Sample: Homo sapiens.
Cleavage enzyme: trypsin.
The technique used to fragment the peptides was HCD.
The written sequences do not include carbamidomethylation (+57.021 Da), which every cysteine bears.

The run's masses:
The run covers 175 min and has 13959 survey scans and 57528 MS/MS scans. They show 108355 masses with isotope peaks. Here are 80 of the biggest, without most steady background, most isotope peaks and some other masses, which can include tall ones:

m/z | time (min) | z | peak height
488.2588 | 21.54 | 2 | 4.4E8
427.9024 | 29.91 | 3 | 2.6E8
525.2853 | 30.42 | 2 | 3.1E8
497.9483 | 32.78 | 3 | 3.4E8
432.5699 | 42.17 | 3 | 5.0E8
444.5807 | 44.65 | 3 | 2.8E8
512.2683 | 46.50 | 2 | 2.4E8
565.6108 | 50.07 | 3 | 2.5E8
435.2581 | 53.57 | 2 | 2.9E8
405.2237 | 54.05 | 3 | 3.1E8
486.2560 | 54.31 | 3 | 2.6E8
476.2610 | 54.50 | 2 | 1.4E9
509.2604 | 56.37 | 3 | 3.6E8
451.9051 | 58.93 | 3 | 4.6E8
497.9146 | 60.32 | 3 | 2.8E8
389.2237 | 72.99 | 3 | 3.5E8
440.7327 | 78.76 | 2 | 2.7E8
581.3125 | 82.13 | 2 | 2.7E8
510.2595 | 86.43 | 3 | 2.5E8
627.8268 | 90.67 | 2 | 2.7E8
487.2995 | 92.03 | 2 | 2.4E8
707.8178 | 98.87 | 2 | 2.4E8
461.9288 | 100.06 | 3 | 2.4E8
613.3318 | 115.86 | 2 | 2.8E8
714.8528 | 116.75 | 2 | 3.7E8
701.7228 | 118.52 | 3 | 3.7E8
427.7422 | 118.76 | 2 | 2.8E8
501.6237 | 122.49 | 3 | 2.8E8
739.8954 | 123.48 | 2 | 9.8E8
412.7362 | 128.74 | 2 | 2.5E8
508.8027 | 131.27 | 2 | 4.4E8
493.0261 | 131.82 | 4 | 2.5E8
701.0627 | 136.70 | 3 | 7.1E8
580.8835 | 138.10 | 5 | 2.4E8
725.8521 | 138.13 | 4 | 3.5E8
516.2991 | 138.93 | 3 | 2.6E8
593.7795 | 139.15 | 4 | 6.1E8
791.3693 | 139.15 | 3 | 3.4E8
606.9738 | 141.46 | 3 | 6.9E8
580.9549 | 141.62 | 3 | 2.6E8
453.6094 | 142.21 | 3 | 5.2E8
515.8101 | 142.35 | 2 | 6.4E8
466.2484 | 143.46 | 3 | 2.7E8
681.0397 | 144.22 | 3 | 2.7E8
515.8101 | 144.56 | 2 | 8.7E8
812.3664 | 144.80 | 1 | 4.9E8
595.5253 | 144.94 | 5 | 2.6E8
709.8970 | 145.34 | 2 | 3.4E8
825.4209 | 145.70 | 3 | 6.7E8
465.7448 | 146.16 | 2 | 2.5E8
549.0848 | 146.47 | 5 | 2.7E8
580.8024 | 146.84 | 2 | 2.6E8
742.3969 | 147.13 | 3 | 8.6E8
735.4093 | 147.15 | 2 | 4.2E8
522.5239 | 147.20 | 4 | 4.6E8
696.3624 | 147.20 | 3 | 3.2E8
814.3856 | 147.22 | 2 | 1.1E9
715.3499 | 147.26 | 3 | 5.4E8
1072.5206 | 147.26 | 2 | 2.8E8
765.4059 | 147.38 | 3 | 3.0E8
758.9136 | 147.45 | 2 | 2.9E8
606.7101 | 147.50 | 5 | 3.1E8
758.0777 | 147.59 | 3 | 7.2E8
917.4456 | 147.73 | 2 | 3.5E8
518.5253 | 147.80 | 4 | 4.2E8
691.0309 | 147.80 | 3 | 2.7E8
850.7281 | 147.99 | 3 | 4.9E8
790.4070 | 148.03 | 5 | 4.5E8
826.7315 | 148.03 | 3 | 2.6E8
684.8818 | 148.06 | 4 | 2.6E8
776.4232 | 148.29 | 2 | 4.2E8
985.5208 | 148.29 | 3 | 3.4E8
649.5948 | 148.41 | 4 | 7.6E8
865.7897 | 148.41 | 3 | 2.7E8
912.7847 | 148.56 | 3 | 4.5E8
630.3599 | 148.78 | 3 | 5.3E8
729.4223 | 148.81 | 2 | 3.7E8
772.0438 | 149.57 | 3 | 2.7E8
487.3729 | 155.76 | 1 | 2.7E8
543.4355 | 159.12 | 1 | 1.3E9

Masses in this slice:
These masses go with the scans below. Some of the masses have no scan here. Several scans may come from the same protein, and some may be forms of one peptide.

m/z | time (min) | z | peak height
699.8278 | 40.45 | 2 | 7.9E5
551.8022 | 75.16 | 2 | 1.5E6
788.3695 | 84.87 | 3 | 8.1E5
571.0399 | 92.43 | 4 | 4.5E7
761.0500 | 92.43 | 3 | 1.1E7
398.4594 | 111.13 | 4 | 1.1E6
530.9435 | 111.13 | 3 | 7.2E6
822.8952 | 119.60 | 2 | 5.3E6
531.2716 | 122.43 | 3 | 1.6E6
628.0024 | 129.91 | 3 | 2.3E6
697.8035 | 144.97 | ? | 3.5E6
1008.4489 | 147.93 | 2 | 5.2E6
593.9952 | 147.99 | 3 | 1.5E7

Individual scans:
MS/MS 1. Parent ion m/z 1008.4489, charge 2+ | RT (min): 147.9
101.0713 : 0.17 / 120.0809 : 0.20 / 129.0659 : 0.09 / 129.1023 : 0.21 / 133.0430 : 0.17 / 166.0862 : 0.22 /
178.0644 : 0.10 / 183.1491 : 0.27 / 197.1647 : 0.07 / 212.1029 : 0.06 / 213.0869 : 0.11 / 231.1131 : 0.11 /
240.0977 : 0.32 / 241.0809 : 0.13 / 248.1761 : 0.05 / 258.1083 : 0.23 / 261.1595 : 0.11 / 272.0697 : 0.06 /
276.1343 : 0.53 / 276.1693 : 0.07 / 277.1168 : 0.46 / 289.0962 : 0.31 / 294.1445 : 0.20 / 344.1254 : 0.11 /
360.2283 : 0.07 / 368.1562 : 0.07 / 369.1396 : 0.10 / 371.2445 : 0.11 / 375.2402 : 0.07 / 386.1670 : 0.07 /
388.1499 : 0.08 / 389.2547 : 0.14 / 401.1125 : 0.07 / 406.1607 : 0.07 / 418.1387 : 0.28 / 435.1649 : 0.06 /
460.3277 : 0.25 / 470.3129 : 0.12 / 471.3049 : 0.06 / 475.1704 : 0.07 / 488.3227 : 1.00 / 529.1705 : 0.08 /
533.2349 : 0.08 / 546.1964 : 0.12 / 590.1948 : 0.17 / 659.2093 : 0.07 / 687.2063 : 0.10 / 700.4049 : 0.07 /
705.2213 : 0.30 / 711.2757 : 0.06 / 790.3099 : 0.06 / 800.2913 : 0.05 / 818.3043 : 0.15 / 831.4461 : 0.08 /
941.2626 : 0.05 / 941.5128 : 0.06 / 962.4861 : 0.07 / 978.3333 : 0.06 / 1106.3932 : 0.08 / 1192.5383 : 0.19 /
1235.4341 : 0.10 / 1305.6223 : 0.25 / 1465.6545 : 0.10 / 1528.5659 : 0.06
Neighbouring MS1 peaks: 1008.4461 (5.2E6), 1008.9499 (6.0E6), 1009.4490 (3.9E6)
Assignments: 166.0862 y1+ | 294.1445 y2+ | 711.2757 y5+ | 1528.5659 y12+ | 276.1693 b2+ | 389.2547 b3+ | 488.3227 b4+ | 700.4049 b6+ | 831.4461 b7+ | 962.4861 b8+ | 1192.5383 b10+ | 1305.6223 b11+ | 1465.6545 b12+ | 276.1343 y2-H2O+ | 277.1168 y2-NH3+ | 406.1607 y3-NH3+ | 533.2349 y4-H2O+ | 371.2445 b3-H2O+ | 470.3129 b4-H2O+ | 248.1761 a2+ | 460.3277 a4+ | 344.1254 int. PDM | 360.2283 int. FLV | 368.1562 int. QEQ-H2O | 386.1670 int. QEQ | 418.1387 int. CQE | 475.1704 int. PDMM | 546.1964 int. CQEQ | 590.1948 int. PDMMD | 705.2213 int. PDMMDD | 101.0713 Imm-Q | 120.0809 Imm-F | 133.0430 Imm-C(cam)
First choice: KFLVPDMMDDICQEQF
Estimated probability: 0.99
Protein: KH domain-containing, RNA-binding, signal transduction-associated protein 1 (KHDRBS1, Q07666)

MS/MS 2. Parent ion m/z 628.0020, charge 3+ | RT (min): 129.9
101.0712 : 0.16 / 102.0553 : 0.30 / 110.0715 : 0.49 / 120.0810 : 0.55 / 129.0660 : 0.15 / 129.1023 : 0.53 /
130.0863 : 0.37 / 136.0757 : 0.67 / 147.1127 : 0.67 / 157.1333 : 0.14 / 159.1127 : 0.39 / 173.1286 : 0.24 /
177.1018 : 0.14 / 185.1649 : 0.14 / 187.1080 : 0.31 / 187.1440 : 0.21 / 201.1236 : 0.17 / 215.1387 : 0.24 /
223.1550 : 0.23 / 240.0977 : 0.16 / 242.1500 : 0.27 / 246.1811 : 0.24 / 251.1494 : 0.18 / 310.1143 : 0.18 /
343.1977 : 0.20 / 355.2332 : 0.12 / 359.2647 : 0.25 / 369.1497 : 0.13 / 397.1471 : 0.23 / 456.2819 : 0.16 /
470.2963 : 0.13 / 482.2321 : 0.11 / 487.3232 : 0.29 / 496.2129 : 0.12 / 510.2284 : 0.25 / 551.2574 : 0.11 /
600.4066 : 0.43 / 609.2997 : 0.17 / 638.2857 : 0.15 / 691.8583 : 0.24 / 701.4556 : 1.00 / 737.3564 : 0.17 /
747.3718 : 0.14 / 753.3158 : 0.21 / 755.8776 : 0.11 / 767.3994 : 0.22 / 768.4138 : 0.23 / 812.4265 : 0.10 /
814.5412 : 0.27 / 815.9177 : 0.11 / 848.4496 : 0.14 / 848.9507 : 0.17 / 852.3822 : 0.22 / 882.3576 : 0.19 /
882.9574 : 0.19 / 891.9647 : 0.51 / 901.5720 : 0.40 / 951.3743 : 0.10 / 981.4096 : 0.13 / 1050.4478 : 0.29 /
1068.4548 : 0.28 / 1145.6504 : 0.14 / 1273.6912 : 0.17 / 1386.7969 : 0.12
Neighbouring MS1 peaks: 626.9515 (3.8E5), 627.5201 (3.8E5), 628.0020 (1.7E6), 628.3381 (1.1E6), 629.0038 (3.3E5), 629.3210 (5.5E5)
Assignments: 147.1127 y1+ | 246.1811 y2+ | 359.2647 y3+ | 487.3232 y4+ | 600.4066 y5+ | 701.4556 y6+ | 814.5412 y7+ | 901.5720 y8+ | 1145.6504 y10+ | 1273.6912 y11+ | 1386.7969 y12+ | 848.4496 y15++ | 891.9647 y16++ | 187.1080 b2+ | 496.2129 b5+ | 609.2997 b6+ | 737.3564 b7+ | 852.3822 b8+ | 1068.4548 b10+ | 129.1023 y1-H2O+ | 130.0863 y1-NH3+ | 470.2963 y4-NH3+ | 882.9574 y16-H2O++ | 1050.4478 b10-H2O+ | 159.1127 a2+ | 173.1286 int. SL-CO | 187.1440 int. LT-CO | 201.1236 int. SL | 215.1387 int. LT | 223.1550 int. HL-CO | 242.1500 int. LQ | 251.1494 int. HL | 310.1143 int. DGH | 343.1977 int. TLQ | 355.2332 int. LQL | 397.1471 int. SDGH | 456.2819 int. LTLQ | 101.0712 Imm-Q | 102.0553 Imm-E | 110.0715 Imm-H | 848.9507 y15++ iso1
First choice: VSDGHLQDESLTLQLVK
Estimated probability: 0.99
Protein: Protein mono-ADP-ribosyltransferase PARP4 (PARP4, Q9UKK3)

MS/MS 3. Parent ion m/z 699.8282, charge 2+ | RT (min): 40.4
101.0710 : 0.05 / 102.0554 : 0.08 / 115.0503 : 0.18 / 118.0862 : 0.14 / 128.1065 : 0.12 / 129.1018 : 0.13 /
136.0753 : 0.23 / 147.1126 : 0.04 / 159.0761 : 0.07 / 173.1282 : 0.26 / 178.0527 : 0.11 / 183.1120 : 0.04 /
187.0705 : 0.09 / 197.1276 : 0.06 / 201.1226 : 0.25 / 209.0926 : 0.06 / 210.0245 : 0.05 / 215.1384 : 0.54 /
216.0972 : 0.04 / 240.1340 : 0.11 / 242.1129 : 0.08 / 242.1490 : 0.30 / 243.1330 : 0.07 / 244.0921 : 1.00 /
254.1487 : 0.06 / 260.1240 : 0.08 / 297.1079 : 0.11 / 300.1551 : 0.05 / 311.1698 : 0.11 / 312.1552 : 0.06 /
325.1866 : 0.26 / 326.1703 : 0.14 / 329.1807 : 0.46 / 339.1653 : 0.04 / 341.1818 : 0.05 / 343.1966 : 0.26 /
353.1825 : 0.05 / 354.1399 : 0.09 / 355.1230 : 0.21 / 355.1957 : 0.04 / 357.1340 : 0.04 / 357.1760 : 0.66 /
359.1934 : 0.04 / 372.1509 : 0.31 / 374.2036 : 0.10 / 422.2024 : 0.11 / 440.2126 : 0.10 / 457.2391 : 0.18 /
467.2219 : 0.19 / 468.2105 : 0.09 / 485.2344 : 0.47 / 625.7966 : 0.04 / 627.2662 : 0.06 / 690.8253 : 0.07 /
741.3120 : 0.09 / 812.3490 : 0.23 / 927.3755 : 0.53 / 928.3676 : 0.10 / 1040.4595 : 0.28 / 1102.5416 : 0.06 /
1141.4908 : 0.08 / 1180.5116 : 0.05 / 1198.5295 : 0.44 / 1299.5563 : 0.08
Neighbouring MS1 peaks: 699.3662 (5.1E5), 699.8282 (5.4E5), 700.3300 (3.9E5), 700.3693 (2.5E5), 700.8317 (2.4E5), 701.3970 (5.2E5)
Assignments: 297.1079 y2+ | 627.2662 y5+ | 741.3120 y6+ | 812.3490 y7+ | 927.3755 y8+ | 1040.4595 y9+ | 1198.5295 y11+ | 201.1226 b2+ | 359.1934 b4+ | 1102.5416 b11+ | 1180.5116 y11-H2O+ | 183.1120 b2-H2O+ | 240.1340 b3-H2O+ | 341.1818 b4-H2O+ | 173.1282 a2+ | 690.8253 precursor-H2O++ | 242.1129 int. TGT-H2O | 260.1240 int. TGT | 300.1551 int. LDA | 136.0753 Imm-Y
First choice: VTGTLDANRSSYD
Estimated probability: 0.99
Protein: Fascin (FSCN1, Q16658)

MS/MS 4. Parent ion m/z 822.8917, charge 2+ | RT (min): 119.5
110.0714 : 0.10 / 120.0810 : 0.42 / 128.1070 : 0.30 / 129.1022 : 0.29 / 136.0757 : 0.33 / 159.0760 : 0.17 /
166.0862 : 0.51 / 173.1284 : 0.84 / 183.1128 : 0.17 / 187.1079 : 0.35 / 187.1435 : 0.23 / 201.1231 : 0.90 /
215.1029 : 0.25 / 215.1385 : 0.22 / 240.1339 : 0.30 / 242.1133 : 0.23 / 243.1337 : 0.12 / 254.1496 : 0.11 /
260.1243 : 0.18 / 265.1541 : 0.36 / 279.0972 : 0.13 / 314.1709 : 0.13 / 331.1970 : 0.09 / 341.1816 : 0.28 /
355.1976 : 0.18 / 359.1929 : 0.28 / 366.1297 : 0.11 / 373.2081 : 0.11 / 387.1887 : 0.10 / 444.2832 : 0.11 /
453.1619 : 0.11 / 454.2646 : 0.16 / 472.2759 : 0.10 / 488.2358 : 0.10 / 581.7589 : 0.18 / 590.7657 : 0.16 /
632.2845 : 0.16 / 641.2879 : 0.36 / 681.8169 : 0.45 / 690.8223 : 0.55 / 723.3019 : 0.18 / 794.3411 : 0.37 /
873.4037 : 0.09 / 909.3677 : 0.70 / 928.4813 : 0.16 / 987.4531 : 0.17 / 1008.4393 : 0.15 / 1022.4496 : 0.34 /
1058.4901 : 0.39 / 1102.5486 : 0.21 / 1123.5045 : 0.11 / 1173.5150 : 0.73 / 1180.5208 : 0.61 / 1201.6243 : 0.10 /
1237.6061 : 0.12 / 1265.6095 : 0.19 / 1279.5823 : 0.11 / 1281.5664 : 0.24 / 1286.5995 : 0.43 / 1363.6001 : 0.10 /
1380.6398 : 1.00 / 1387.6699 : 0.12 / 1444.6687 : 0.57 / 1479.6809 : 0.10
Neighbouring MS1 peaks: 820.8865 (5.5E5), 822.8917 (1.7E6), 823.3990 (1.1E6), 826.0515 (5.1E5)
Relative to scan 3, the neutral mass is about 246.13 Da heavier. Recurring here: that scan's b2+, b4+ and b11+. Shifted by that mass: that scan's y5+ to 873.4037 (y7+ here), y6+ to 987.4531 (y8+ here), y7+ to 1058.4901 (y9+ here), y8+ to 1173.5150 (y10+ here), y9+ to 1286.5995 (y11+ here).
Assignments: 166.0862 y1+ | 265.1541 y2+ | 873.4037 y7+ | 987.4531 y8+ | 1058.4901 y9+ | 1173.5150 y10+ | 1286.5995 y11+ | 1444.6687 y13+ | 201.1231 b2+ | 359.1929 b4+ | 472.2759 b5+ | 928.4813 b9+ | 1102.5486 b11+ | 1265.6095 b12+ | 1380.6398 b13+ | 690.8223 b13++ | 183.1128 b2-H2O+ | 240.1339 b3-H2O+ | 341.1816 b4-H2O+ | 454.2646 b5-H2O+ | 1363.6001 b13-NH3+ | 681.8169 b13-H2O++ | 173.1284 a2+ | 331.1970 a4+ | 444.2832 a5+ | 159.0760 int. TG | 187.1079 int. DV-CO | 187.1435 int. TL-CO | 215.1029 int. DV | 215.1385 int. TL | 242.1133 int. TGT-H2O | 260.1243 int. TGT | 279.0972 int. YD | 366.1297 int. SYD | 373.2081 int. TGTL | 387.1887 int. GTLD | 453.1619 int. SSYD | 120.0810 Imm-F | 136.0757 Imm-Y
First choice: VTGTLDANRSSYDVF
Estimated probability: 0.99
Protein: Fascin (FSCN1, Q16658)

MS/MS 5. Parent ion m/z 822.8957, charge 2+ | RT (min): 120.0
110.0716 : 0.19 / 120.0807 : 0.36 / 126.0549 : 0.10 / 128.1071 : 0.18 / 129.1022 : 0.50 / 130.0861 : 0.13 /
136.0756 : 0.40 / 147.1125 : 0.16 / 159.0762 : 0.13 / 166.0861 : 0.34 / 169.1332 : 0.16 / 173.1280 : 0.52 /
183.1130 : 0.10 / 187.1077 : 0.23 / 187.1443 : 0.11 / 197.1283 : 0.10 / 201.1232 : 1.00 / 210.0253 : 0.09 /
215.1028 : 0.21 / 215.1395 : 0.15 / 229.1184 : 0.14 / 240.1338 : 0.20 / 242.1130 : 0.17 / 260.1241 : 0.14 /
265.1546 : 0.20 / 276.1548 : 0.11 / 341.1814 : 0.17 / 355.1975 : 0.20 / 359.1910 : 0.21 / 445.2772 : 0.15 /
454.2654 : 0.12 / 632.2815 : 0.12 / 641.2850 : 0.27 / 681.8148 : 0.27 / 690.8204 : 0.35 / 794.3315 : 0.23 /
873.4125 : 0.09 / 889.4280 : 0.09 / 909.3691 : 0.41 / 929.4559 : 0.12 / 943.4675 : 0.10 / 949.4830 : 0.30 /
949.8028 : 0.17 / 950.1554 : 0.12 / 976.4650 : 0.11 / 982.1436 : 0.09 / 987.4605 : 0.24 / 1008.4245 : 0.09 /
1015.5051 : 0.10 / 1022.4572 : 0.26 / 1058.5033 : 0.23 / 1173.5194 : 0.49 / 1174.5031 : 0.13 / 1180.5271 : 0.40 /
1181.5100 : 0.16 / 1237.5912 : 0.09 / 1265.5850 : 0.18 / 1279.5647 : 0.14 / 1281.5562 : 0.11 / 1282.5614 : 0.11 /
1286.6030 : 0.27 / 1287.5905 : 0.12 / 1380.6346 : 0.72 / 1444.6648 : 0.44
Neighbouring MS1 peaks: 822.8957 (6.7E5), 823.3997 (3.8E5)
The same precursor as scan 4. Recurring here: scan 4's y1+, y2+, y7+, y8+, y9+, y10+, y11+ and y13+.
Assignments: 166.0861 y1+ | 265.1546 y2+ | 873.4125 y7+ | 987.4605 y8+ | 1058.5033 y9+ | 1173.5194 y10+ | 1286.6030 y11+ | 1444.6648 y13+ | 201.1232 b2+ | 359.1910 b4+ | 1015.5051 b10+ | 1380.6346 b13+ | 690.8204 b13++ | 183.1130 b2-H2O+ | 240.1338 b3-H2O+ | 341.1814 b4-H2O+ | 454.2654 b5-H2O+ | 681.8148 b13-H2O++ | 173.1280 a2+ | 159.0762 int. TG | 187.1077 int. DV-CO | 187.1443 int. TL-CO | 197.1283 int. TL-H2O | 215.1028 int. DV | 215.1395 int. TL | 229.1184 int. LD | 242.1130 int. TGT-H2O | 260.1241 int. TGT | 120.0807 Imm-F | 136.0756 Imm-Y
First choice: VTGTLDANRSSYDVF
Estimated probability: 0.99
Protein: Fascin (FSCN1, Q16658)

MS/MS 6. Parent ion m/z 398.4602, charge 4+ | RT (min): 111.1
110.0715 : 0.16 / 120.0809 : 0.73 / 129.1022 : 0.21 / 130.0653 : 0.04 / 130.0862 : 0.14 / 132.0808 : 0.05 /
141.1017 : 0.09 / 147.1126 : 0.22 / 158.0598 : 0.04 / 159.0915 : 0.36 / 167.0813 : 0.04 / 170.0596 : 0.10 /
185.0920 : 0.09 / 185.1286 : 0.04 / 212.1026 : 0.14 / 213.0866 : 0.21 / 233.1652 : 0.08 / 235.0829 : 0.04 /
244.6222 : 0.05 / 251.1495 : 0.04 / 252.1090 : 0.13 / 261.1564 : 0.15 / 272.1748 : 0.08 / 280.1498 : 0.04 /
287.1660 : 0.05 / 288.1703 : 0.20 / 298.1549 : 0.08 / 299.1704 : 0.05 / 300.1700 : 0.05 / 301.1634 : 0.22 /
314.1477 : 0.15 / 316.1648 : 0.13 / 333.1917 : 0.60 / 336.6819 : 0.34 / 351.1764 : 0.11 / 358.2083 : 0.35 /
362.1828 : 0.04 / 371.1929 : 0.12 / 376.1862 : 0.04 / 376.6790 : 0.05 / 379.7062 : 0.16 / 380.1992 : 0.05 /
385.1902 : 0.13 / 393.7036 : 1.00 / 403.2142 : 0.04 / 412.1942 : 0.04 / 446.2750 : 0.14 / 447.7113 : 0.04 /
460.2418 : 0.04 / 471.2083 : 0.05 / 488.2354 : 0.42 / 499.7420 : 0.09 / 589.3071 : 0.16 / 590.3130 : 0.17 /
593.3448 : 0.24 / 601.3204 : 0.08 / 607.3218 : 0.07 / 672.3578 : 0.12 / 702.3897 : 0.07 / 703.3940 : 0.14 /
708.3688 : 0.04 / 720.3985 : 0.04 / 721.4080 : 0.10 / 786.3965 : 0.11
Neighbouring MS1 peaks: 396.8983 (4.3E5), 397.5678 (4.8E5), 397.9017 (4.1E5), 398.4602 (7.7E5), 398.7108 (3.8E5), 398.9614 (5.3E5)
Assignments: 147.1126 y1+ | 333.1917 y2+ | 446.2750 y3+ | 593.3448 y4+ | 708.3688 y5+ | 403.2142 y6++ | 460.2418 y7++ | 252.1090 b2+ | 351.1764 b3+ | 488.2354 b4+ | 244.6222 b4++ | 601.3204 b5+ | 301.1634 b5++ | 672.3578 b6+ | 336.6819 b6++ | 786.3965 b7+ | 393.7036 b7++ | 499.7420 b9++ | 129.1022 y1-H2O+ | 130.0862 y1-NH3+ | 316.1648 y2-NH3+ | 235.0829 b2-NH3+ | 471.2083 b4-NH3+ | 385.1902 b7-NH3++ | 185.0920 int. PD-CO | 185.1286 int. IA | 212.1026 int. NP | 213.0866 int. PD | 251.1495 int. HI | 272.1748 int. IW-CO | 299.1704 int. IAN | 300.1700 int. IW | 376.1862 int. DFI | 110.0715 Imm-H | 120.0809 Imm-F | 159.0915 Imm-W
First choice: NHVHIANPDFIWK
Estimated probability: 0.99
Protein: Protein mono-ADP-ribosyltransferase PARP4 (PARP4, Q9UKK3)

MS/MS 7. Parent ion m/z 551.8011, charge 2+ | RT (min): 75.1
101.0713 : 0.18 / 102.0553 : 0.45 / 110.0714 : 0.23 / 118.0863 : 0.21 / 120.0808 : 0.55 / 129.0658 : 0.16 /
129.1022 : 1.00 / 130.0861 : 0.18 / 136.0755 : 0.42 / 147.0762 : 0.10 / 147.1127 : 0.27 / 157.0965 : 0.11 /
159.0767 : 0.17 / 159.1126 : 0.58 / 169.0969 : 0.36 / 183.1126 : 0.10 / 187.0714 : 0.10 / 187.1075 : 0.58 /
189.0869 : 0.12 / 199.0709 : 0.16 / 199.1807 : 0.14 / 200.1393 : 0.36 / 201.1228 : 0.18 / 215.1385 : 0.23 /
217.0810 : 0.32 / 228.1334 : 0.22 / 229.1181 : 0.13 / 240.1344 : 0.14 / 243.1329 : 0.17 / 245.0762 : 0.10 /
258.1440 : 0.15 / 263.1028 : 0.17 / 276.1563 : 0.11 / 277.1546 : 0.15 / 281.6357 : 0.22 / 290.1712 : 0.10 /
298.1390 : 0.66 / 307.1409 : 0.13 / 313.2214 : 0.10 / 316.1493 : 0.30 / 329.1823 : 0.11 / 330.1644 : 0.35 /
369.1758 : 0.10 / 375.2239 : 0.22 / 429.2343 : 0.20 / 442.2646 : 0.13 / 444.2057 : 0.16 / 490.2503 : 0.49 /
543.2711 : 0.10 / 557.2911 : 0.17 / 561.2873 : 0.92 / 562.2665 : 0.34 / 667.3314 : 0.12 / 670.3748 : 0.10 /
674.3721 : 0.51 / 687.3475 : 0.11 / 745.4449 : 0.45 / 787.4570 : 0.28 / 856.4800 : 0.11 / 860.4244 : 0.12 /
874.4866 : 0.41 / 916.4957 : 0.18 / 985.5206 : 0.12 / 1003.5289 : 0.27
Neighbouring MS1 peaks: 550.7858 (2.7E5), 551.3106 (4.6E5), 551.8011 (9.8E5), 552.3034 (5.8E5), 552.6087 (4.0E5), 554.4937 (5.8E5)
Assignments: 118.0863 y1+ | 490.2503 y4+ | 561.2873 y5+ | 674.3721 y6+ | 787.4570 y7+ | 916.4957 y8+ | 1003.5289 y9+ | 187.1075 b2+ | 316.1493 b3+ | 429.2343 b4+ | 985.5206 b9+ | 543.2711 y5-H2O+ | 169.0969 b2-H2O+ | 298.1390 b3-H2O+ | 159.1126 a2+ | 313.2214 int. IAK | 329.1823 int. AKE | 330.1644 int. SEL | 442.2646 int. IAKE | 444.2057 int. AKED | 102.0553 Imm-E
First choice: VSELIAKEDV
Estimated probability: 0.98
Protein: Protein mono-ADP-ribosyltransferase PARP4 (PARP4, Q9UKK3)

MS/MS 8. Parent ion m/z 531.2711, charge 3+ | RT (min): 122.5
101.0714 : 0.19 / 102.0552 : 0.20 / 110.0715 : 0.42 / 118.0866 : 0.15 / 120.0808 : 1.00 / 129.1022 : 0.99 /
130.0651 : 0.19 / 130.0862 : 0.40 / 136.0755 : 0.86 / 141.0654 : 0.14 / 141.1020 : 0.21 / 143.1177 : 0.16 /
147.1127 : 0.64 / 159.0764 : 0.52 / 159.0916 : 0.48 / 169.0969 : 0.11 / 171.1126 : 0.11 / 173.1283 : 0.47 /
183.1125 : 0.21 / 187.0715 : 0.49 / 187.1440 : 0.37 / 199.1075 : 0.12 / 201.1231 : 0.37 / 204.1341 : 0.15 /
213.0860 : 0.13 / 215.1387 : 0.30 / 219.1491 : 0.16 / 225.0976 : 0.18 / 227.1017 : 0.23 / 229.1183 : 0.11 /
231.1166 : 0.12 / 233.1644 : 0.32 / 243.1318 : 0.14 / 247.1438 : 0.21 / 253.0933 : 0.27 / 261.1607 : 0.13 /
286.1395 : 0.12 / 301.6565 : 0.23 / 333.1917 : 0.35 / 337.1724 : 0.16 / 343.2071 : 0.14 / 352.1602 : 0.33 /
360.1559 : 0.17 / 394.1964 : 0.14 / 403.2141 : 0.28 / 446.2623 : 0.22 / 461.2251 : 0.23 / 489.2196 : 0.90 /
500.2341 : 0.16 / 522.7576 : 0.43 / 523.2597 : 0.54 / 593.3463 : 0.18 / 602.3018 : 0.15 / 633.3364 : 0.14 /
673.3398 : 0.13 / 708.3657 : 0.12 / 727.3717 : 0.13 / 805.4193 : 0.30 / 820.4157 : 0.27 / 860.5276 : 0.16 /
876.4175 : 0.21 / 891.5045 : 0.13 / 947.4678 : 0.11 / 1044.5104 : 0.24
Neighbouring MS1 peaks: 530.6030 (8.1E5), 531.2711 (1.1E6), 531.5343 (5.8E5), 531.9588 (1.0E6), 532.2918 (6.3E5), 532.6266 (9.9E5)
Against scan 6, the neutral mass is about 0.98 Da heavier. The peaks in common include that scan's y1+, y2+, y4+, y5+ and y6++. Moved by the same mass, divided by the ion's charge: that scan's b2+ to 253.0933, b3+ to 352.1602, b4+ to 489.2196, b5+ to 602.3018, b5++ to 301.6565.
Assignments: 147.1127 y1+ | 333.1917 y2+ | 593.3463 y4+ | 708.3657 y5+ | 805.4193 y6+ | 403.2141 y6++ | 253.0933 b2+ | 352.1602 b3+ | 489.2196 b4+ | 602.3018 b5+ | 301.6565 b5++ | 673.3398 b6+ | 337.1724 b6++ | 394.1964 b7++ | 500.2341 b9++ | 129.1022 y1-H2O+ | 130.0862 y1-NH3+ | 225.0976 a2+ | 461.2251 a4+ | 360.1559 int. PDF | 110.0715 Imm-H | 120.0808 Imm-F | 159.0916 Imm-W
First choice: N[+0.9840]HVHIANPDFIWK
Estimated probability: 0.98
Protein: Protein mono-ADP-ribosyltransferase PARP4 (PARP4, Q9UKK3)

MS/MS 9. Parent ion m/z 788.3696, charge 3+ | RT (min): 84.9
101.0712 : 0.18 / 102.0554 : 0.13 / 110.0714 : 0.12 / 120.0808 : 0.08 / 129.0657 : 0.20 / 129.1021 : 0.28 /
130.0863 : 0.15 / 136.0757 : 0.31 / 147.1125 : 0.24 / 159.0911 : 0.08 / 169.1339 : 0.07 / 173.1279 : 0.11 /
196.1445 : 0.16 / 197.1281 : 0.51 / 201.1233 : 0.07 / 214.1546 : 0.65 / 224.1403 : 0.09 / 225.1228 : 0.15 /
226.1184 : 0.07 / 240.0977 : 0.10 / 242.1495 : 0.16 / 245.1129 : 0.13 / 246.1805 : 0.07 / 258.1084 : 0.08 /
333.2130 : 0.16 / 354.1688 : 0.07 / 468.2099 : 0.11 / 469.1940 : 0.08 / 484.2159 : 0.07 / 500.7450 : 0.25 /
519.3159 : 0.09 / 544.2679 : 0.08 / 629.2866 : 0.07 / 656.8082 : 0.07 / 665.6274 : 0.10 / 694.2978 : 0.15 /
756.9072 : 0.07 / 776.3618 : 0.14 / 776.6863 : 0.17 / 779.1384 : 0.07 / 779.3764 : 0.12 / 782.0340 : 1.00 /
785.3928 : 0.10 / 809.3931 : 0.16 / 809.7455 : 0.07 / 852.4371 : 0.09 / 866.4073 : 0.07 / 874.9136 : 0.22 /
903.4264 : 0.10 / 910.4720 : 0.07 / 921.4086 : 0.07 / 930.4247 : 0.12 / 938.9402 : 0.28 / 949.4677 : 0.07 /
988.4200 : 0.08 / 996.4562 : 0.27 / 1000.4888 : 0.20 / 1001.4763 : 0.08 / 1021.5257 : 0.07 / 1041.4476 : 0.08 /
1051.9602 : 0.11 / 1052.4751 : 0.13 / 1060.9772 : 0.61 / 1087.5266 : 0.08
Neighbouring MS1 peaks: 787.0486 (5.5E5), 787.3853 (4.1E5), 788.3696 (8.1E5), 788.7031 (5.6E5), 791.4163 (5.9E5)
Assignments: 147.1125 y1+ | 246.1805 y2+ | 333.2130 y3+ | 519.3159 y5+ | 903.4264 y8+ | 1000.4888 y9+ | 500.7450 y9++ | 1087.5266 y10+ | 544.2679 y10++ | 809.3931 y14++ | 874.9136 y15++ | 938.9402 y16++ | 996.4562 y17++ | 1060.9772 y18++ | 242.1495 b2+ | 129.1021 y1-H2O+ | 130.0863 y1-NH3+ | 866.4073 y15-NH3++ | 930.4247 y16-NH3++ | 224.1403 b2-H2O+ | 225.1228 b2-NH3+ | 354.1688 b3-NH3+ | 468.2099 b4-H2O+ | 469.1940 b4-NH3+ | 629.2866 b10-H2O++ | 101.0712 a1+ | 214.1546 a2+ | 782.0340 precursor-H2O+++ | 102.0554 Imm-E | 110.0714 Imm-H
First choice: QIEDQMTRLCSPSCHSVSVK picked at isotope +1
Estimated probability: 0.99
Protein: Protein mono-ADP-ribosyltransferase PARP4 (PARP4, Q9UKK3)

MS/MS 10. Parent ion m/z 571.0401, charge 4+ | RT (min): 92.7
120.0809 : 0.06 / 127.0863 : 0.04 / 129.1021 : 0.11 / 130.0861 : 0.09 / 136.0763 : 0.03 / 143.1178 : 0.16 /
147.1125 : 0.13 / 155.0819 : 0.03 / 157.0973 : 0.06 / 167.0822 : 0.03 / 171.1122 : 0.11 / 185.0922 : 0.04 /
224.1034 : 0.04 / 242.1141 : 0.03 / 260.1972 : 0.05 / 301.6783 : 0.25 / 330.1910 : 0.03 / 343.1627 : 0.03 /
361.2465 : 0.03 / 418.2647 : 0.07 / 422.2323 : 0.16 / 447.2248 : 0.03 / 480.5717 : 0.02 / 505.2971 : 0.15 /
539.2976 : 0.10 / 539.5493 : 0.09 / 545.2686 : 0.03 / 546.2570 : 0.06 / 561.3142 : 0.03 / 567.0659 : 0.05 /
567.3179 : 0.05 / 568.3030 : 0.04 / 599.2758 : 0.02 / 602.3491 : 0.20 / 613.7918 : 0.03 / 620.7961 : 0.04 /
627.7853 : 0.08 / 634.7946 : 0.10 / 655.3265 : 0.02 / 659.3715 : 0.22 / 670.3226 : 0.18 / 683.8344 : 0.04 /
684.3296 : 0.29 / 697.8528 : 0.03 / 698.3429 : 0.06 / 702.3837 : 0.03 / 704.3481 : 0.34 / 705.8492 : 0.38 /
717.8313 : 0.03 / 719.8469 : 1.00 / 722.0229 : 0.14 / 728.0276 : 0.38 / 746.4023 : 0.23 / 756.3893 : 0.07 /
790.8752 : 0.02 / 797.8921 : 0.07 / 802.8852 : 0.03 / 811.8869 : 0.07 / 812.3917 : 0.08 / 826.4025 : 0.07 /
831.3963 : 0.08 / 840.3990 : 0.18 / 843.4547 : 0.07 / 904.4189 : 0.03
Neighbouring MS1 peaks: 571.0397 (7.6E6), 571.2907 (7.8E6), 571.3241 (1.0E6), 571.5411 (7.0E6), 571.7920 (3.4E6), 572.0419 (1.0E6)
Assignments: 147.1125 y1+ | 260.1972 y2+ | 361.2465 y3+ | 418.2647 y4+ | 505.2971 y5+ | 602.3491 y6+ | 301.6783 y6++ | 659.3715 y7+ | 330.1910 y7++ | 746.4023 y8+ | 843.4547 y9+ | 422.2323 y9++ | 702.3837 y14++ | 655.3265 y18+++ | 704.3481 y19+++ | 728.0276 y20+++ | 171.1122 b2+ | 546.2570 b9++ | 627.7853 b10++ | 684.3296 b11++ | 719.8469 b12++ | 811.8869 b14++ | 840.3990 b15++ | 129.1021 y1-H2O+ | 130.0861 y1-NH3+ | 802.8852 b14-H2O++ | 831.3963 b15-H2O++ | 143.1178 a2+ | 127.0863 int. GP-CO | 155.0819 int. GP | 157.0973 int. PS-CO | 167.0822 int. PS-H2O | 185.0922 int. PS | 224.1034 int. PSG-H2O | 242.1141 int. PSG | 343.1627 int. PSGT | 120.0809 Imm-F | 136.0763 Imm-Y | 812.3917 b14++ iso1
First choice: VAFRDCEGRYLAPSGPSGTLK
Estimated probability: 0.99
Protein: Fascin (FSCN1, Q16658)

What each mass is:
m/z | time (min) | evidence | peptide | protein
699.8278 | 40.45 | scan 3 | VTGTLDANRSSYD | FSCN1
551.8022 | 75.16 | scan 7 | VSELIAKEDV | PARP4
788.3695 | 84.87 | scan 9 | QIEDQMTRLCSPSCHSVSVK picked at isotope +1 | PARP4
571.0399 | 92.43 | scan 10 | VAFRDCEGRYLAPSGPSGTLK | FSCN1
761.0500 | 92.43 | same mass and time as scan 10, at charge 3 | VAFRDCEGRYLAPSGPSGTLK | FSCN1
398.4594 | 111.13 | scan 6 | NHVHIANPDFIWK | PARP4
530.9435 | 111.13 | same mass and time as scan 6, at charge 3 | NHVHIANPDFIWK | PARP4
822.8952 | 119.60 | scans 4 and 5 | VTGTLDANRSSYDVF | FSCN1
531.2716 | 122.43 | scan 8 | N[+0.9840]HVHIANPDFIWK | PARP4
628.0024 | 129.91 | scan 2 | VSDGHLQDESLTLQLVK | PARP4
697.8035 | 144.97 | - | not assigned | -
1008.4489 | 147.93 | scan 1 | KFLVPDMMDDICQEQF | KHDRBS1
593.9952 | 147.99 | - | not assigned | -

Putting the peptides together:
- Scans 2, 6, 7, 8 and 9: 4 peptides of Protein mono-ADP-ribosyltransferase PARP4 (PARP4, Q9UKK3). These scans cover residues 67-79, 975-991, 1038-1057 and 1194-1203 of its 1724 residues.
- Scans 3, 4, 5 and 10: 3 peptides of Fascin (FSCN1, Q16658). These scans cover residues 221-241 and 400-414 of its 493 residues.